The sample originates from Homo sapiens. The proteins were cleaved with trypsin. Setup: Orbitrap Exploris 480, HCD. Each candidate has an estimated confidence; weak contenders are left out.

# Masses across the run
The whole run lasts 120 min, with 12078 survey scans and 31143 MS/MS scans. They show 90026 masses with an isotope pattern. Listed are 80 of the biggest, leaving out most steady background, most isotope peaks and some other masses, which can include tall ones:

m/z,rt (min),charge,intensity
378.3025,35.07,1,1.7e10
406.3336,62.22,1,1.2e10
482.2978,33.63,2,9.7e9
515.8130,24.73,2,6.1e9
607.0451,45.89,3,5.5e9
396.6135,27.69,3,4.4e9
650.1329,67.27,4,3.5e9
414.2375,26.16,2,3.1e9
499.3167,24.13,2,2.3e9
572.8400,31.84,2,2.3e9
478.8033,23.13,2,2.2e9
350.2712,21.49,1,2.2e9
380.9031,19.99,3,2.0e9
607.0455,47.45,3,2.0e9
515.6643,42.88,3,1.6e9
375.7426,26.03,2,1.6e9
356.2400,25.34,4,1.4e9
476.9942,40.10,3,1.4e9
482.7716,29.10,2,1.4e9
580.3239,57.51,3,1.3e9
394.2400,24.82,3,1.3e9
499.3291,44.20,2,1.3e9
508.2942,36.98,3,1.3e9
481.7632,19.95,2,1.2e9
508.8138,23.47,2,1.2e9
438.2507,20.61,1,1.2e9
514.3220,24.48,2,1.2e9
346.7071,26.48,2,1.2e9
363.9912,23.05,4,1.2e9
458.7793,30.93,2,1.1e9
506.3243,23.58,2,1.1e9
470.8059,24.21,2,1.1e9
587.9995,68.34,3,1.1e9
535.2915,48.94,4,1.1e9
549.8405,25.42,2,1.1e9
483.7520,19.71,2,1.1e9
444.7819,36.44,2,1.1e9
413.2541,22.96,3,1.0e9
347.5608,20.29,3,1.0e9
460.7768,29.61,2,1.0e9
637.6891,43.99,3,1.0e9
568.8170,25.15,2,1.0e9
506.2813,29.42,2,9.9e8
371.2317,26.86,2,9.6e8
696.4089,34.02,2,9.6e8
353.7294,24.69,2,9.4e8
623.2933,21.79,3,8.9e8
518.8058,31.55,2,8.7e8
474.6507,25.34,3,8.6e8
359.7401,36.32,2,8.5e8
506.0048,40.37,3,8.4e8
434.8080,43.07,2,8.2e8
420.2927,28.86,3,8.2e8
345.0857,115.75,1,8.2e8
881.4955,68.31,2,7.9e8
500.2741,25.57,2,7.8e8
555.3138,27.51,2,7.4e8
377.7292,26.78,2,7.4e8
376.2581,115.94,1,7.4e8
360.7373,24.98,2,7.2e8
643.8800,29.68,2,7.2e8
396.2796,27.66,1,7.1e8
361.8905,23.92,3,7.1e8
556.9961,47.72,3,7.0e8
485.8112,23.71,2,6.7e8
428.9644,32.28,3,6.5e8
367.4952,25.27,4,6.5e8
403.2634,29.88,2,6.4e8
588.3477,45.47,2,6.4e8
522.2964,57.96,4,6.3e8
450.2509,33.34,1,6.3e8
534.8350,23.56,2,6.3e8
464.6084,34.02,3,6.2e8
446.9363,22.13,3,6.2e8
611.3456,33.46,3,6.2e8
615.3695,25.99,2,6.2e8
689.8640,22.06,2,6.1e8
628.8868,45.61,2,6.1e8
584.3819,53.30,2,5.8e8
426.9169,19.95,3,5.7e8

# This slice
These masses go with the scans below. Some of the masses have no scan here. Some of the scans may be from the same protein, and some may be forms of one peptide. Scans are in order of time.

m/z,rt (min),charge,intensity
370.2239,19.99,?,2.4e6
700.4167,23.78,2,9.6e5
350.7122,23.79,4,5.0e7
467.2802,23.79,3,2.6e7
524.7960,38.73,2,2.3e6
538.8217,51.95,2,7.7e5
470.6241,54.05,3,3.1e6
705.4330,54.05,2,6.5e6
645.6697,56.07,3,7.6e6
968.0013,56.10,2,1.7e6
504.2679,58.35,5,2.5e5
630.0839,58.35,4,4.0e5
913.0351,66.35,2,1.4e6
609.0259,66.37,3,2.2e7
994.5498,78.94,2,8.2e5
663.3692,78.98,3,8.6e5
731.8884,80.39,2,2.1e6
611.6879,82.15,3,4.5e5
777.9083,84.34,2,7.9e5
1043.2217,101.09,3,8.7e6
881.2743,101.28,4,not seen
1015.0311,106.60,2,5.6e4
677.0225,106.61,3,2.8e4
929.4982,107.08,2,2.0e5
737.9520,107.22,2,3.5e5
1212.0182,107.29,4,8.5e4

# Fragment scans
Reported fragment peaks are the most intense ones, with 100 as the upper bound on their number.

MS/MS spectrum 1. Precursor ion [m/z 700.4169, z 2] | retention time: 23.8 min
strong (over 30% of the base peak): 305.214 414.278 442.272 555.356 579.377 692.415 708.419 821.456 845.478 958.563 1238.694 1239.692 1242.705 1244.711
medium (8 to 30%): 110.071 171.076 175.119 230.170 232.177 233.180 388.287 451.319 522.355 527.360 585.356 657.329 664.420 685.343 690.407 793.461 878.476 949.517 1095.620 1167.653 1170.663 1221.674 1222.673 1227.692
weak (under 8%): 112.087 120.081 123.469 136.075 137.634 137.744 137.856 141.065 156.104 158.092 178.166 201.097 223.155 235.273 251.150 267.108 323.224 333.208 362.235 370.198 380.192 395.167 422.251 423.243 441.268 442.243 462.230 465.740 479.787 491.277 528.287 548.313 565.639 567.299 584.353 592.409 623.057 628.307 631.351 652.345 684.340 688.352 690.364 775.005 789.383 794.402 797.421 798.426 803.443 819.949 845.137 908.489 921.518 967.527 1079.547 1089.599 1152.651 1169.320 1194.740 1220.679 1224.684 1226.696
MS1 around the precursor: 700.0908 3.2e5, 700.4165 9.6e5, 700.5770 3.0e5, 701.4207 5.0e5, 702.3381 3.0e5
Fragment ions: 451.319 = y1 +K(+304.21), 522.355 = y2 +A, 579.377 = y3 +G, 708.419 = y4 +E, 845.478 = y5 +H, 423.243 = y5++, 958.563 = y6 +L, 479.787 = y6++, 442.272 = b1 +(+304.21)-H, 555.356 = b2 +L, 692.415 = b3 +H, 821.456 = b4 +E, 878.476 = b5 +G, 949.517 = b6 +A, 690.407 = y4-H2O, 803.443 = b4-H2O, 414.278 = a1, 527.360 = a2, 664.420 = a3, 793.461 = a4, 921.518 = a6, 223.155 = internal LH-CO, 251.150 = internal LH, 267.108 = internal HE, 380.192 = internal LHE, 395.167 = internal HEGA, 110.071 = imm(H), 305.214 = intact tag
Possible sequences:
#1 (+304.21)-HLHEGAK(+304.21), probability 0.99

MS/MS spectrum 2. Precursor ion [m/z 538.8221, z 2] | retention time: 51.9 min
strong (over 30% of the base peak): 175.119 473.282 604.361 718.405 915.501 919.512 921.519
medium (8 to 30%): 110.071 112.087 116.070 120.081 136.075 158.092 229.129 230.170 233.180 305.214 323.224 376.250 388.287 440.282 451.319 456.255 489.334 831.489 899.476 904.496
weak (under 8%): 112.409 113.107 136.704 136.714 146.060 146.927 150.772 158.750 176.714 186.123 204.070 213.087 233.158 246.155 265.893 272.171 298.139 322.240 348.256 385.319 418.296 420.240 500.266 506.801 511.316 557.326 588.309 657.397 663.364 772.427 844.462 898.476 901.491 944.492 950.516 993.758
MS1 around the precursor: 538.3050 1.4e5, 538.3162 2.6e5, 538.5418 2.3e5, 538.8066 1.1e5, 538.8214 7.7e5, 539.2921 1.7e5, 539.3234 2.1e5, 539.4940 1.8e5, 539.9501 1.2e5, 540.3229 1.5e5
Fragment ions: 175.119 = y1 +R, 246.155 = y2 +A, 473.282 = y4 +NL, 588.309 = y5 +D, 376.250 = b1 +(+304.21)-A, 489.334 = b2 +L, 604.361 = b3 +D, 718.405 = b4 +N, 831.489 = b5 +L, 158.092 = y1-NH3, 229.129 = y2-NH3, 456.255 = y4-NH3, 348.256 = a1, 112.087 = imm(R-NH3), 305.214 = intact tag
Possible sequences:
#1 (+304.21)-ALDNLAR, probability 0.95

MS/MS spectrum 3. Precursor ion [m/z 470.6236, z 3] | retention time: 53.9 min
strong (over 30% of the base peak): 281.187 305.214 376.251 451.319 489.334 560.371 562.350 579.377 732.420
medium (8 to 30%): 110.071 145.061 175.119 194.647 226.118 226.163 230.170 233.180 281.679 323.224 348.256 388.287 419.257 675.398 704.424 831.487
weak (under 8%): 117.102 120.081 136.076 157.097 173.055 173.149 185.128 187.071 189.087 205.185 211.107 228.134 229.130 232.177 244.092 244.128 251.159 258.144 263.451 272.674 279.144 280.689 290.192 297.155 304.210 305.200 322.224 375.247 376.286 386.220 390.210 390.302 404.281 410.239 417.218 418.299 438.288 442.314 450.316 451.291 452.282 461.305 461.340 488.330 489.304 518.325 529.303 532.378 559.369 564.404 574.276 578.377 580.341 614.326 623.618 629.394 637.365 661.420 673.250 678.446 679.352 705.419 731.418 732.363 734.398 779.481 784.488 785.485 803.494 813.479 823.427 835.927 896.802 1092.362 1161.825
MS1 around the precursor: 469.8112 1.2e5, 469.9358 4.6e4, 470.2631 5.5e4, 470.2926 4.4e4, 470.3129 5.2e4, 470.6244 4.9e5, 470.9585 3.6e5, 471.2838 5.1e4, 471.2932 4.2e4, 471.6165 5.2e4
Fragment ions: 451.319 = y1 +K(+304.21), 226.163 = y1++, 579.377 = y2 +Q, 290.192 = y2++, 678.446 = y3 +V, 376.251 = b1 +(+304.21)-A, 489.334 = b2 +L, 560.371 = b3 +A, 675.398 = b4 +D, 732.420 = b5 +G, 831.487 = b6 +V, 562.350 = y2-NH3, 281.679 = y2-NH3++, 661.420 = y3-NH3, 813.479 = b6-H2O, 348.256 = a1, 461.340 = a2, 532.378 = a3, 704.424 = a5, 803.494 = a6, 145.061 = internal DG-CO, 157.097 = internal GV, 173.055 = internal DG, 185.128 = internal LA, 187.071 = internal AD, 228.134 = internal VQ, 244.092 = internal ADG, 305.214 = intact tag
Possible sequences:
#1 (+304.21)-ALADGVQK(+304.21), probability 0.99

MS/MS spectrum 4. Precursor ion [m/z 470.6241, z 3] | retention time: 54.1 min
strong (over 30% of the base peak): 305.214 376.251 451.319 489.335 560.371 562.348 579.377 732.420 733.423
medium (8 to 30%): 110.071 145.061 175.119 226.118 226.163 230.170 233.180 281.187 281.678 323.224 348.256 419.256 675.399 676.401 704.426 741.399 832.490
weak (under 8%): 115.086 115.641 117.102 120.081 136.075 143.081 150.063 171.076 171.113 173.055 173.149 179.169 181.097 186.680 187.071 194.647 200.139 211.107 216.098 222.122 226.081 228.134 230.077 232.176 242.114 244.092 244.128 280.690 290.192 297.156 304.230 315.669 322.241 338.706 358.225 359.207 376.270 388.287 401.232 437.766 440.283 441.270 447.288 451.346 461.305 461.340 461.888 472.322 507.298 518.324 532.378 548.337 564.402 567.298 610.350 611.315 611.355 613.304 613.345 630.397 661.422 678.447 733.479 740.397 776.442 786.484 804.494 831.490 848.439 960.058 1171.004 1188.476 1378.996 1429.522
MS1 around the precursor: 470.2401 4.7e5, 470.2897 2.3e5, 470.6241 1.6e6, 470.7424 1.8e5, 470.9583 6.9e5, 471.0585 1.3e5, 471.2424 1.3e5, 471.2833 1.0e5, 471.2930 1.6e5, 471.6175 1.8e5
The same precursor as scan 3 and at about the same time. Recurring here: scan 3's b4, b5, b6, y1, y1++, y2, y2++ and y3.
Fragment ions: 451.319 = y1 +K(+304.21), 226.163 = y1++, 579.377 = y2 +Q, 290.192 = y2++, 678.447 = y3 +V, 376.251 = b1 +(+304.21)-A, 489.335 = b2 +L, 560.371 = b3 +A, 675.399 = b4 +D, 732.420 = b5 +G, 831.490 = b6 +V, 562.348 = y2-NH3, 281.678 = y2-NH3++, 661.422 = y3-NH3, 832.490 = y5-H2O, 348.256 = a1, 461.340 = a2, 532.378 = a3, 704.426 = a5, 145.061 = internal DG-CO, 173.055 = internal DG, 187.071 = internal AD, 200.139 = internal VQ-CO, 228.134 = internal VQ, 244.092 = internal ADG, 305.214 = intact tag
Possible sequences:
#1 (+304.21)-ALADGVQK(+304.21), probability 0.99

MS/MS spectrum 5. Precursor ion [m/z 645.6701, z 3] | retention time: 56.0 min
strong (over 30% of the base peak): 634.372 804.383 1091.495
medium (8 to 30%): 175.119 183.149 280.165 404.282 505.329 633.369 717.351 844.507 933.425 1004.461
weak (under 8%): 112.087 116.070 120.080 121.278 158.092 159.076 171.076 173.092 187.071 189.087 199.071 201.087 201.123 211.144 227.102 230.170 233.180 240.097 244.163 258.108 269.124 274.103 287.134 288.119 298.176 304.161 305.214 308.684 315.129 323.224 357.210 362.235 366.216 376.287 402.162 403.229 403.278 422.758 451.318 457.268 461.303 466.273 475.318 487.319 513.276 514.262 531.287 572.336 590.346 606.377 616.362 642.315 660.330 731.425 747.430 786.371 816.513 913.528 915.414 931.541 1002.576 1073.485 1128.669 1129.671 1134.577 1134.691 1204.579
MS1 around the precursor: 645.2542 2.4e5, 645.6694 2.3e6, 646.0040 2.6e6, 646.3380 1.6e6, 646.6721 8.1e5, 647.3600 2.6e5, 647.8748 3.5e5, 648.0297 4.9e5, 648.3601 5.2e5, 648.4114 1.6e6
Fragment ions: 175.119 = y1 +R, 304.161 = y2 +E, 403.229 = y3 +V, 531.287 = y4 +Q, 660.330 = y5 +E, 717.351 = y6 +G, 804.383 = y7 +S, 933.425 = y8 +E, 1004.461 = y9 +A, 1091.495 = y10 +S, 1204.579 = y11 +I, 404.282 = b1 +(+304.21)-V, 505.329 = b2 +T, 634.372 = b3 +E, 731.425 = b4 +P, 844.507 = b5 +I, 931.541 = b6 +S, 1002.576 = b7 +A, 158.092 = y1-NH3, 287.134 = y2-NH3, 513.276 = y4-H2O, 514.262 = y4-NH3, 642.315 = y5-H2O, 786.371 = y7-H2O, 915.414 = y8-H2O, 1073.485 = y10-H2O, 487.319 = b2-H2O, 616.362 = b3-H2O, 913.528 = b6-H2O, 376.287 = a1, 606.377 = a3, 816.513 = a5, 159.076 = internal SA, 173.092 = internal AE-CO, 183.149 = internal PI-CO, 187.071 = internal GE, 201.087 = internal AE, 201.123 = internal IS, 211.144 = internal PI, 227.102 = internal EP, 240.097 = internal EQ-H2O, 258.108 = internal EQ, 274.103 = internal ESG, 280.165 = internal PIS-H2O, 288.119 = internal SAE, 298.176 = internal PIS, 315.129 = internal GEQ, 402.162 = internal SGEQ, 112.087 = imm(R-NH3), 305.214 = intact tag
Possible sequences:
#1 (+304.21)-VTEPISAESGEQVER, probability 0.99

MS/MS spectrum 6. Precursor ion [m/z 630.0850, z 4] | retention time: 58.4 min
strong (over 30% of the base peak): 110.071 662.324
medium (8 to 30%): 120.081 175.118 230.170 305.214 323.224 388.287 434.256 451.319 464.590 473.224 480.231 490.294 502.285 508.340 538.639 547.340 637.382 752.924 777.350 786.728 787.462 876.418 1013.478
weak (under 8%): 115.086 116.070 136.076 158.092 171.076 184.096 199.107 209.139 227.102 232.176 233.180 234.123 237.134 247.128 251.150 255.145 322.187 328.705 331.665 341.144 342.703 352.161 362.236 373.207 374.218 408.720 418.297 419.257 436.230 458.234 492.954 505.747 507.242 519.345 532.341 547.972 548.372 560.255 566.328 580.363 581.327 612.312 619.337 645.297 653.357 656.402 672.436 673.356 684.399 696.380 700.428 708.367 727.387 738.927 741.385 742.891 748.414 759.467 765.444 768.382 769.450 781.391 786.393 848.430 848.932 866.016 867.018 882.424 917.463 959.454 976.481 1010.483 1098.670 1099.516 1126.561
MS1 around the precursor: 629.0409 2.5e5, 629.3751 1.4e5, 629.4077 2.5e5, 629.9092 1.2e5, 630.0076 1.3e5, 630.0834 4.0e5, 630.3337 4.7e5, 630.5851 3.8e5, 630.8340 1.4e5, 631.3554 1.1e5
Fragment ions: 175.118 = y1 +R, 322.187 = y2 +F, 436.230 = y3 +N, 662.324 = y5 +PE, 331.665 = y5++, 777.350 = y6 +D, 876.418 = y7 +V, 1013.478 = y8 +H, 507.242 = y8++, 1126.561 = y9 +L, 917.463 = y12++ +C(+57.02)DK(+304.21), 434.256 = b1 +(+304.21)-E, 547.340 = b2 +L, 684.399 = b3 +H, 342.703 = b3++, 959.454 = b5 +C(+57.02)D, 480.231 = b5++, 696.380 = b6++ +K(+304.21), 464.590 = b6+++, 752.924 = b7++ +L, 502.285 = b7+++, 547.972 = b8+++ +H, 619.337 = b10+++ +VD, 158.092 = y1-NH3, 645.297 = y5-NH3, 519.345 = a2, 656.402 = a3, 199.107 = internal PE-CO, 209.139 = internal HV-CO, 227.102 = internal PE, 237.134 = internal HV, 251.150 = internal LH, 341.144 = internal PEN, 352.161 = internal HVD, 708.367 = internal C(+57.02)DK(+304.21), 110.071 = imm(H), 120.081 = imm(F), 305.214 = intact tag
Possible sequences:
#1 (+304.21)-ELHC(+57.02)DK(+304.21)LHVDPENFR, probability 0.99

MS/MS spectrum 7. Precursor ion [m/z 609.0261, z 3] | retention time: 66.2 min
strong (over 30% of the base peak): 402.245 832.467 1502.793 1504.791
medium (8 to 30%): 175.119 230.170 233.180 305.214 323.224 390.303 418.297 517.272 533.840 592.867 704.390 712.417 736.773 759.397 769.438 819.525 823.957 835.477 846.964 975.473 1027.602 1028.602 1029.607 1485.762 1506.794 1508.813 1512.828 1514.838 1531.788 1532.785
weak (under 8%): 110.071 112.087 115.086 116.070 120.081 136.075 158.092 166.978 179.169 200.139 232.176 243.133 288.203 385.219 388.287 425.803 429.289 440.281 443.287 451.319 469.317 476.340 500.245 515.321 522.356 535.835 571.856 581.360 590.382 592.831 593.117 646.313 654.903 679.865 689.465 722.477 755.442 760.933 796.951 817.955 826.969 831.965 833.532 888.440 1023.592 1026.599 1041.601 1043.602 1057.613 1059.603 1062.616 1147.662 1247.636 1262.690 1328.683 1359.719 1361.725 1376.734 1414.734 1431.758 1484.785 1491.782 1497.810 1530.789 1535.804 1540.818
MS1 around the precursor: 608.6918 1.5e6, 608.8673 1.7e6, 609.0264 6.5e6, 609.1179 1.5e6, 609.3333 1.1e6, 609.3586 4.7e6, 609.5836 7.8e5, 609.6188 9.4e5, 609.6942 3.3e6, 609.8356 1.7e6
Fragment ions: 175.119 = y1 +R, 288.203 = y2 +I, 402.245 = y3 +N, 517.272 = y4 +D, 646.313 = y5 +E, 759.397 = y6 +L, 888.440 = y7 +E, 975.473 = y8 +S, 704.390 = y9++ +K(+304.21), 418.297 = b1 +(+304.21)-L, 425.803 = b2++ +K(+304.21), 469.317 = b3++ +S, 533.840 = b4++ +E, 590.382 = b5++ +L, 654.903 = b6++ +E, 712.417 = b7++ +D, 769.438 = b8++ +N, 158.092 = y1-NH3, 385.219 = y3-NH3, 500.245 = y4-NH3, 390.303 = a1, 112.087 = imm(R-NH3), 305.214 = intact tag
Possible sequences:
#1 (+304.21)-LK(+304.21)SELEDNIR, probability 0.99

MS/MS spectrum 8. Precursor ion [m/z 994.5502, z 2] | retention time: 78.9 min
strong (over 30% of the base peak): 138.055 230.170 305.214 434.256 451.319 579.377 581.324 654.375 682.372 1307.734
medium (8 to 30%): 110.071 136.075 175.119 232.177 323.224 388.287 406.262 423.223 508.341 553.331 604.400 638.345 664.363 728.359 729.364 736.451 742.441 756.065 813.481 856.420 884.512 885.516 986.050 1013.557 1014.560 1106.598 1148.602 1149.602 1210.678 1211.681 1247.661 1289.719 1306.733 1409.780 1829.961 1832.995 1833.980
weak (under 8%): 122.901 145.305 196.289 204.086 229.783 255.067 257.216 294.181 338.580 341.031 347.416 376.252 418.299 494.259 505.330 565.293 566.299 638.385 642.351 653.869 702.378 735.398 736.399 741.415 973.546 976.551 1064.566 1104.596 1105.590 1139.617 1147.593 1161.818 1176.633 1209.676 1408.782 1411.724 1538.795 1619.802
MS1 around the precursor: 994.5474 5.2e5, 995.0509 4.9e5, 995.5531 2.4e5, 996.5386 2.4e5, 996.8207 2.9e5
Fragment ions: 451.319 = y1 +K(+304.21), 579.377 = y2 +Q, 742.441 = y3 +Y, 813.481 = y4 +A, 884.512 = y5 +A, 1013.557 = y6 +Q(+0.98), 1209.676 = y8 +PV, 1306.733 = y9 +P, 653.869 = y9++, 434.256 = b1 +(+304.21)-E, 581.324 = b2 +F, 682.372 = b3 +T, 1104.596 = b7, 664.363 = b3-H2O, 406.262 = a1, 553.331 = a2, 654.375 = a3, 294.181 = internal PPV, 423.223 = internal PPVQ(+0.98), 494.259 = internal PPVQ(+0.98)A, 565.293 = internal PPVQ(+0.98)AA, 136.075 = imm(Y), 305.214 = intact tag, 1105.590 = b7 M+1, 1106.598 = b7 M+2, 1210.678 = y8 M+1, 1211.681 = y8 M+2
Possible sequences:
#1 (+304.21)-EFTPPVQ(+0.98)AAYQK(+304.21), probability 0.99

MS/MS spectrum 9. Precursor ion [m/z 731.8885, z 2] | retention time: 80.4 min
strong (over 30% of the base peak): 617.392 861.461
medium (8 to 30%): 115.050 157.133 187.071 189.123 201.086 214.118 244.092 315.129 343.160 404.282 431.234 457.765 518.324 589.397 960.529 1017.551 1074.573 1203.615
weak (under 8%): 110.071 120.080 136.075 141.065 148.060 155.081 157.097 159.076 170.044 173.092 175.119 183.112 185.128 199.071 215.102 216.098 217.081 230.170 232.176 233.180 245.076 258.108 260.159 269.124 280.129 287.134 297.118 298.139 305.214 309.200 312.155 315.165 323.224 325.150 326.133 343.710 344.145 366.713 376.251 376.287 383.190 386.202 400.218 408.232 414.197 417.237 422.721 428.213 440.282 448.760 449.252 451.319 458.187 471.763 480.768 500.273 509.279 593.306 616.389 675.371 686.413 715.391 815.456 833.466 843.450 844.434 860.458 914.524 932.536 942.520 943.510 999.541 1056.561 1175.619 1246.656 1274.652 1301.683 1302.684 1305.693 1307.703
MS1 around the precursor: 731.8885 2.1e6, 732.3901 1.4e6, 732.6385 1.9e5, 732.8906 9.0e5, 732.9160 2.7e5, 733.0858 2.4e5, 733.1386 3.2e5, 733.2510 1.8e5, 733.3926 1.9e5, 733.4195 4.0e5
Fragment ions: 189.123 = y2 +LG, 260.159 = y3 +A, 404.282 = b1 +(+304.21)-V, 518.324 = b2 +N, 617.392 = b3 +V, 861.461 = b5 +DE, 960.529 = b6 +V, 1017.551 = b7 +G, 1074.573 = b8 +G, 1203.615 = b9 +E, 1274.652 = b10 +A, 428.213 = y5-H2O, 715.391 = b4-NH3, 843.450 = b5-H2O, 844.434 = b5-NH3, 942.520 = b6-H2O, 943.510 = b6-NH3, 999.541 = b7-H2O, 1056.561 = b8-H2O, 376.287 = a1, 589.397 = a3, 833.466 = a5, 932.536 = a6, 1175.619 = a9, 1246.656 = a10, 115.050 = internal GG, 157.097 = internal VG, 157.133 = internal AL-CO, 159.076 = internal GE-CO, 173.092 = internal EA-CO, 185.128 = internal AL, 187.071 = internal GE, 201.086 = internal EA, 214.118 = internal NV, 215.102 = internal VD, 217.081 = internal DE-CO, 244.092 = internal GGE, 245.076 = internal DE, 258.108 = internal GEA, 315.129 = internal GGEA, 326.133 = internal VDE-H2O, 343.160 = internal EVGG, 344.145 = internal VDE, 458.187 = internal NVDE, 305.214 = intact tag
Possible sequences:
#1 (+304.21)-VNVDEVGGEALG, probability 0.99

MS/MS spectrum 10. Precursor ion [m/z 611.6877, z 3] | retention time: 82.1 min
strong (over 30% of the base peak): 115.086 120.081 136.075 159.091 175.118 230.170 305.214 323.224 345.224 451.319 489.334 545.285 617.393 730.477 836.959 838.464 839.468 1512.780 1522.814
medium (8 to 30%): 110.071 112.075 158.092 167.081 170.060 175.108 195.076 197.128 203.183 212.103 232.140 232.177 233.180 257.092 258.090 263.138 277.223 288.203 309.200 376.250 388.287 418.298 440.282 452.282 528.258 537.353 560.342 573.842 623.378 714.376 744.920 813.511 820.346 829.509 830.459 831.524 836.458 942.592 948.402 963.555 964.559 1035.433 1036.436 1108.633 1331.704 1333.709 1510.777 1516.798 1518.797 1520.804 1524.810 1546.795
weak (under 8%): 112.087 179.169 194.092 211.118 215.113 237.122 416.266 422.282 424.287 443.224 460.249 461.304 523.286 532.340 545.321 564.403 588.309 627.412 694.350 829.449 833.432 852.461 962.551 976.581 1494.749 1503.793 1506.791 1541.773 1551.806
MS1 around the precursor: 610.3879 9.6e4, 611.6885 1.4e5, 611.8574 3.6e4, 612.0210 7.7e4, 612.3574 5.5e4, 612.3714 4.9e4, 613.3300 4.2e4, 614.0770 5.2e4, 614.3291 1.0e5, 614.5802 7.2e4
Fragment ions: 175.118 = y1 +R, 232.140 = y2 +G, 345.224 = y3 +L, 460.249 = y4 +D, 588.309 = y5 +Q, 560.342 = y7++ +K(+304.21)V, 452.282 = b1 +(+304.21)-F, 714.376 = b3 +FD, 573.842 = b4++ +K(+304.21), 623.378 = b5++ +V, 744.920 = b7++ +QD, 158.092 = y1-NH3, 215.113 = y2-NH3, 443.224 = y4-NH3, 424.287 = a1, 112.087 = imm(R-NH3), 120.081 = imm(F), 305.214 = intact tag
Possible sequences:
#1 (+304.21)-FFDK(+304.21)VQDLGR, probability 0.99

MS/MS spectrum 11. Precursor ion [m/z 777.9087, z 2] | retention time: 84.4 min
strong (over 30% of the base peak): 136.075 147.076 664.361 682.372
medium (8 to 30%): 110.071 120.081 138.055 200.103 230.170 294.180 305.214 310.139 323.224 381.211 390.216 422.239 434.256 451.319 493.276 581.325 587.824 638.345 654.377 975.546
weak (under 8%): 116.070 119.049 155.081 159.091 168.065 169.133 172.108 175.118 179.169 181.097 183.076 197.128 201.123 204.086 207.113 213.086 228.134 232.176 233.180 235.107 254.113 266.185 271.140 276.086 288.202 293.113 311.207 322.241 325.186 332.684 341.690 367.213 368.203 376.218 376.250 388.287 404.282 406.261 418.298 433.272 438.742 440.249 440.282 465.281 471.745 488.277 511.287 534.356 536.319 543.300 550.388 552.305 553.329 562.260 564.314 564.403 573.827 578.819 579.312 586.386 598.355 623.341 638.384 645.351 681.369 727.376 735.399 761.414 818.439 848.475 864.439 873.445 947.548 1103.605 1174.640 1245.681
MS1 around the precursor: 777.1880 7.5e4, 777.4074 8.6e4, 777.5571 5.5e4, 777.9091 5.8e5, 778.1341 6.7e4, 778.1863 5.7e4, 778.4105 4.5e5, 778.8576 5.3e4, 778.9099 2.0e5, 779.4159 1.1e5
Compared with scan 8, this peptide measures about 433.28 Da lighter. Shared peaks include that scan's b1, b2 and b3. Shifted by that mass: scan 8's y9 to 873.445 (y8 here).
Fragment ions: 147.076 = y1 +Q, 310.139 = y2 +Y, 873.445 = y8, 434.256 = b1 +(+304.21)-E, 581.325 = b2 +F, 682.372 = b3 +T, 975.546 = b6 +PPV, 1103.605 = b7 +Q, 1174.640 = b8 +A, 1245.681 = b9 +A, 293.113 = y2-NH3, 664.361 = b3-H2O, 761.414 = b4-H2O, 406.261 = a1, 553.329 = a2, 654.377 = a3, 947.548 = a6, 169.133 = internal PV-CO, 172.108 = internal QA-CO, 197.128 = internal PV, 200.103 = internal QA, 207.113 = internal AY-CO, 228.134 = internal VQ, 235.107 = internal AY, 271.140 = internal QAA, 294.180 = internal PPV, 325.186 = internal PVQ, 422.239 = internal PPVQ, 493.276 = internal PPVQA, 564.314 = internal PPVQAA, 120.081 = imm(F), 136.075 = imm(Y), 305.214 = intact tag
Possible sequences:
#1 (+304.21)-EFTPPVQAAYQ, probability 0.99

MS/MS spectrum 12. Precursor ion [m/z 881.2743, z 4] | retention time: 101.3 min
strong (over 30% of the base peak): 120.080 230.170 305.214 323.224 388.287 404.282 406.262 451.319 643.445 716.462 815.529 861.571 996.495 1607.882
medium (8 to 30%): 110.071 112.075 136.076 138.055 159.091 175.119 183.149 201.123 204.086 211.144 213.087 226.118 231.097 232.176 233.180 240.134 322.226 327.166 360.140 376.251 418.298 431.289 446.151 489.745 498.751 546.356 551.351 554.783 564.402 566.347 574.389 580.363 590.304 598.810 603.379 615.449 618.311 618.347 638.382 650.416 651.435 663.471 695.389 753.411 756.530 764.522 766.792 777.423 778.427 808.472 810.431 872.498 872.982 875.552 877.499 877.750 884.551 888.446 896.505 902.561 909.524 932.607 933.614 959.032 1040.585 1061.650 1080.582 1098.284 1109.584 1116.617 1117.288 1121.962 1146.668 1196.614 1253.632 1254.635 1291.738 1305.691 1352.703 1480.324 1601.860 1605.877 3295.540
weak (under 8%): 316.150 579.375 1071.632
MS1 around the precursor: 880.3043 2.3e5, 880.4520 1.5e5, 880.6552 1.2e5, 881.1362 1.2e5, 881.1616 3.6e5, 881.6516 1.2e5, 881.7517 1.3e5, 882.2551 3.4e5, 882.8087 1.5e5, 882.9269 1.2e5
Fragment ions: nothing assigned
Possible sequences: no confident match

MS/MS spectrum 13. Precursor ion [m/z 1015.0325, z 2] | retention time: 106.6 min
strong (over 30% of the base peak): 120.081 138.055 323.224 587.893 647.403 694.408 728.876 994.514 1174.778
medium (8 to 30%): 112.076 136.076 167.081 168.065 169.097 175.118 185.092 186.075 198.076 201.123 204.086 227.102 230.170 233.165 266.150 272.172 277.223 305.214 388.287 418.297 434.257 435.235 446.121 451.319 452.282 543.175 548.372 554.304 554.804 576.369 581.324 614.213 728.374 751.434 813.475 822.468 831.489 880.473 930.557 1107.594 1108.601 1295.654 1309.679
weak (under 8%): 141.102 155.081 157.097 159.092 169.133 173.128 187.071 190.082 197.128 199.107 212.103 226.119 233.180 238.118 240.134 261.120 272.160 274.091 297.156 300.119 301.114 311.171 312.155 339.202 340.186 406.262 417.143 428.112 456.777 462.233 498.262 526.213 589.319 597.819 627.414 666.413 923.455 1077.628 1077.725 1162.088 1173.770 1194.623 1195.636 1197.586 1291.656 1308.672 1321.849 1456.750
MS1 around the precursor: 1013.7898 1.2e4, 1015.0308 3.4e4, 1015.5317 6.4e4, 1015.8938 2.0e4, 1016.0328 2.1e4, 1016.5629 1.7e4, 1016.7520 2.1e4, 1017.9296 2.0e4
Fragment ions: 190.082 = y2 +GN, 261.120 = y3 +A, 434.257 = b1 +(+304.21)-E, 581.324 = b2 +F, 694.408 = b3 +L, 751.434 = b4 +G, 880.473 = b5 +E, 994.514 = b6 +N, 1107.594 = b7 +I, 1194.623 = b8 +S, 1308.672 = b9 +N, 1291.656 = b9-NH3, 406.262 = a1, 666.413 = a3, 272.160 = internal SLA, 301.114 = internal GEN, 462.233 = internal ISNF, 120.081 = imm(F), 305.214 = intact tag, 1108.601 = b7 M+1, 1195.636 = b8 M+1, 1309.679 = b9 M+1
Possible sequences:
#1 (+304.21)-EFLGENISNFLSLAGN, probability 0.99

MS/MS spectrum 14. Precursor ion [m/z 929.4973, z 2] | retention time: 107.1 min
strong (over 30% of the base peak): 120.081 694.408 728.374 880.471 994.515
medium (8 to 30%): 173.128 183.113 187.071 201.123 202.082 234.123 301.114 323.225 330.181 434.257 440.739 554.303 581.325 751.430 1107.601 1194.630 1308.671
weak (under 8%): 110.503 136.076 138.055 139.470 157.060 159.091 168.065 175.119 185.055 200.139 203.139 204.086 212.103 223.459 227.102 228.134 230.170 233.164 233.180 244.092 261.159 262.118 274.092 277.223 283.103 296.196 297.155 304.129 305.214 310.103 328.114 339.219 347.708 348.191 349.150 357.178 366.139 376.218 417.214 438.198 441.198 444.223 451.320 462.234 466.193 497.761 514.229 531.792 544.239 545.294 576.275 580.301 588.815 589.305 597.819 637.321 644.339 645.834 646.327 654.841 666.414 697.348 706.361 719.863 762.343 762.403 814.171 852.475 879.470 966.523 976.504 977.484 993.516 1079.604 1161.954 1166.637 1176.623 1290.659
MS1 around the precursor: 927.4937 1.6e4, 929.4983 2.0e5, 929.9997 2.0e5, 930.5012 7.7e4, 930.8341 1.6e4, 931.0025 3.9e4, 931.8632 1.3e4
Relative to scan 13, this peptide measures about 171.07 Da lighter. Recurring here: scan 13's b2, b3, b4, b5, b6, b7, b8 and b9.
Fragment ions: 203.139 = y2 +LA, 434.257 = b1 +(+304.21)-E, 581.325 = b2 +F, 694.408 = b3 +L, 751.430 = b4 +G, 880.471 = b5 +E, 994.515 = b6 +N, 1107.601 = b7 +I, 1194.630 = b8 +S, 1308.671 = b9 +N, 976.504 = b6-H2O, 977.484 = b6-NH3, 1176.623 = b8-H2O, 1290.659 = b9-H2O, 666.414 = a3, 852.475 = a5, 966.523 = a6, 1079.604 = a7, 1166.637 = a8, 173.128 = internal IS-CO, 183.113 = internal IS-H2O, 187.071 = internal GE, 200.139 = internal NI-CO, 201.123 = internal IS, 202.082 = internal SN, 228.134 = internal NI, 233.164 = internal FL-CO, 234.123 = internal NF-CO, 244.092 = internal EN, 261.159 = internal FL, 262.118 = internal NF, 283.103 = internal GEN-H2O, 301.114 = internal GEN, 330.181 = internal FLS-H2O, 348.191 = internal FLS, 349.150 = internal SNF, 357.178 = internal ENI, 462.234 = internal ISNF, 120.081 = imm(F), 305.214 = intact tag
Possible sequences:
#1 (+304.21)-EFLGENISNFLSLA, probability 0.99

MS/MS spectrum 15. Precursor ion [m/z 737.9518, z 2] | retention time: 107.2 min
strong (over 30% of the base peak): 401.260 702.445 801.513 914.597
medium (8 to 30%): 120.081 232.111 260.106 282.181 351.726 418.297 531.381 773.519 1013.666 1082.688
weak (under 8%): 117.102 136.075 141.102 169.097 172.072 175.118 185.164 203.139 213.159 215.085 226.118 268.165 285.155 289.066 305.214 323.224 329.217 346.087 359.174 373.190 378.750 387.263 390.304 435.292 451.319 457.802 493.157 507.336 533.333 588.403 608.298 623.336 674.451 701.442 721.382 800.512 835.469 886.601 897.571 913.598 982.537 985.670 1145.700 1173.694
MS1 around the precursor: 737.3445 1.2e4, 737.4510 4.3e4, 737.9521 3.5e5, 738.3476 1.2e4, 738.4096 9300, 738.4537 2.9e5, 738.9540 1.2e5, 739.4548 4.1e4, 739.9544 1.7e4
Fragment ions: 203.139 = y2 +LA, 418.297 = b1 +(+304.21)-L, 531.381 = b2 +L, 588.403 = b3 +G, 702.445 = b4 +N, 801.513 = b5 +V, 914.597 = b6 +L, 1013.666 = b7 +V, 1173.694 = b8 +C(+57.02), 897.571 = b6-NH3, 390.304 = a1, 674.451 = a4, 773.519 = a5, 886.601 = a6, 985.670 = a7, 1145.700 = a8, 172.072 = internal GN, 185.164 = internal VL-CO, 213.159 = internal VL, 232.111 = internal VC(+57.02)-CO, 260.106 = internal VC(+57.02), 285.155 = internal LGN, 359.174 = internal VC(+57.02)V, 373.190 = internal LVC(+57.02), 305.214 = intact tag
Possible sequences:
#1 (+304.21)-LLGNVLVC(+57.02)VLA, probability 0.99

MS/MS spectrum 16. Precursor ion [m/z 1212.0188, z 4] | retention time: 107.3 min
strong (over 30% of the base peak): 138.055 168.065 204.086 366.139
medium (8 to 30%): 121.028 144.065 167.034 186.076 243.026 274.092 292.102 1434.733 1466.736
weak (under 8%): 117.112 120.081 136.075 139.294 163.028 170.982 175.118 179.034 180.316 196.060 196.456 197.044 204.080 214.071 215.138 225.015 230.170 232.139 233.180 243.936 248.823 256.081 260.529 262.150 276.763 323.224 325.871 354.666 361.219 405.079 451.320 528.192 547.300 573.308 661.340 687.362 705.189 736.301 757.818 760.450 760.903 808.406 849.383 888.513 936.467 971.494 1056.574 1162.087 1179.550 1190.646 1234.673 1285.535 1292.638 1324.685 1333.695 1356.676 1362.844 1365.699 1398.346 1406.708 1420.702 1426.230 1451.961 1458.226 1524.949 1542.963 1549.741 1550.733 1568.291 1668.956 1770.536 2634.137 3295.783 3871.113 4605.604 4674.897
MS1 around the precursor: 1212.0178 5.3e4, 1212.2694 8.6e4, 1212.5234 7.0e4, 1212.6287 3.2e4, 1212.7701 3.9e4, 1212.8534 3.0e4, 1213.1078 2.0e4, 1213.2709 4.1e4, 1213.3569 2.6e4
Fragment ions: nothing assigned
Possible sequences: no confident match

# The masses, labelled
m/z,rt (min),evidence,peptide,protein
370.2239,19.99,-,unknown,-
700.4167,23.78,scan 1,(+304.21)-HLHEGAK(+304.21),APOL1 (or a close relative)
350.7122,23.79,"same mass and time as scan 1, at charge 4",(+304.21)-HLHEGAK(+304.21),APOL1 (or a close relative)
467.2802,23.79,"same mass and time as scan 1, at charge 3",(+304.21)-HLHEGAK(+304.21),APOL1 (or a close relative)
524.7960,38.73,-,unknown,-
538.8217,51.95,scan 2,(+304.21)-ALDNLAR,APOL1
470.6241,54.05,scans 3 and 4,(+304.21)-ALADGVQK(+304.21),APOL1
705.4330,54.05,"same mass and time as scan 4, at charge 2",(+304.21)-ALADGVQK(+304.21),APOL1
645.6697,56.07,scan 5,(+304.21)-VTEPISAESGEQVER,APOL1
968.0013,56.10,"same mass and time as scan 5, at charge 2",(+304.21)-VTEPISAESGEQVER,APOL1
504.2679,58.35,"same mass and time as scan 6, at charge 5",(+304.21)-ELHC(+57.02)DK(+304.21)LHVDPENFR,HBB (or a close relative)
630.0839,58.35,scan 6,(+304.21)-ELHC(+57.02)DK(+304.21)LHVDPENFR,HBB (or a close relative)
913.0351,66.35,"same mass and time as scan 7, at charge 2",(+304.21)-LK(+304.21)SELEDNIR,APOL1
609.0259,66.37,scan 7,(+304.21)-LK(+304.21)SELEDNIR,APOL1
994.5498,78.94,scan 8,(+304.21)-EFTPPVQ(+0.98)AAYQK(+304.21),HBB (or a close relative)
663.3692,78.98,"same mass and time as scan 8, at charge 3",(+304.21)-EFTPPVQ(+0.98)AAYQK(+304.21),HBB (or a close relative)
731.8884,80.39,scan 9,(+304.21)-VNVDEVGGEALG,HBB (or a close relative)
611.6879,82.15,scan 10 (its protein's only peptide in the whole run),(+304.21)-FFDK(+304.21)VQDLGR,ADGRE2 (or a close relative) (rests on one peptide)
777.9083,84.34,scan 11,(+304.21)-EFTPPVQAAYQ,HBB (or a close relative)
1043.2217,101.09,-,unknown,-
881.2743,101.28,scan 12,unknown,-
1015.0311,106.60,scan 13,(+304.21)-EFLGENISNFLSLAGN,APOL1
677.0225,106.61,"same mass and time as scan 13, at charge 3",(+304.21)-EFLGENISNFLSLAGN,APOL1
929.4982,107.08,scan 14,(+304.21)-EFLGENISNFLSLA,APOL1
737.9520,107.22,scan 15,(+304.21)-LLGNVLVC(+57.02)VLA,HBB (or a close relative)
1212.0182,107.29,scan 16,unknown,-

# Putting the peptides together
- Scans 1, 2, 3, 4, 5, 7, 13 and 14: 7 peptides of Apolipoprotein L1 (APOL1, O14791). These scans cover residues 114-120, 147-156, 160-167, 256-271, 306-320 and 358-364 of its 398 residues. 1 of the peptides could also come from a close relative.
- Scans 6, 8, 9, 11 and 15: 5 peptides of Hemoglobin subunit beta (HBB, P68871). These scans cover residues 19-30, 91-116 and 122-133 of its 147 residues. 2 of the peptides could also come from a close relative.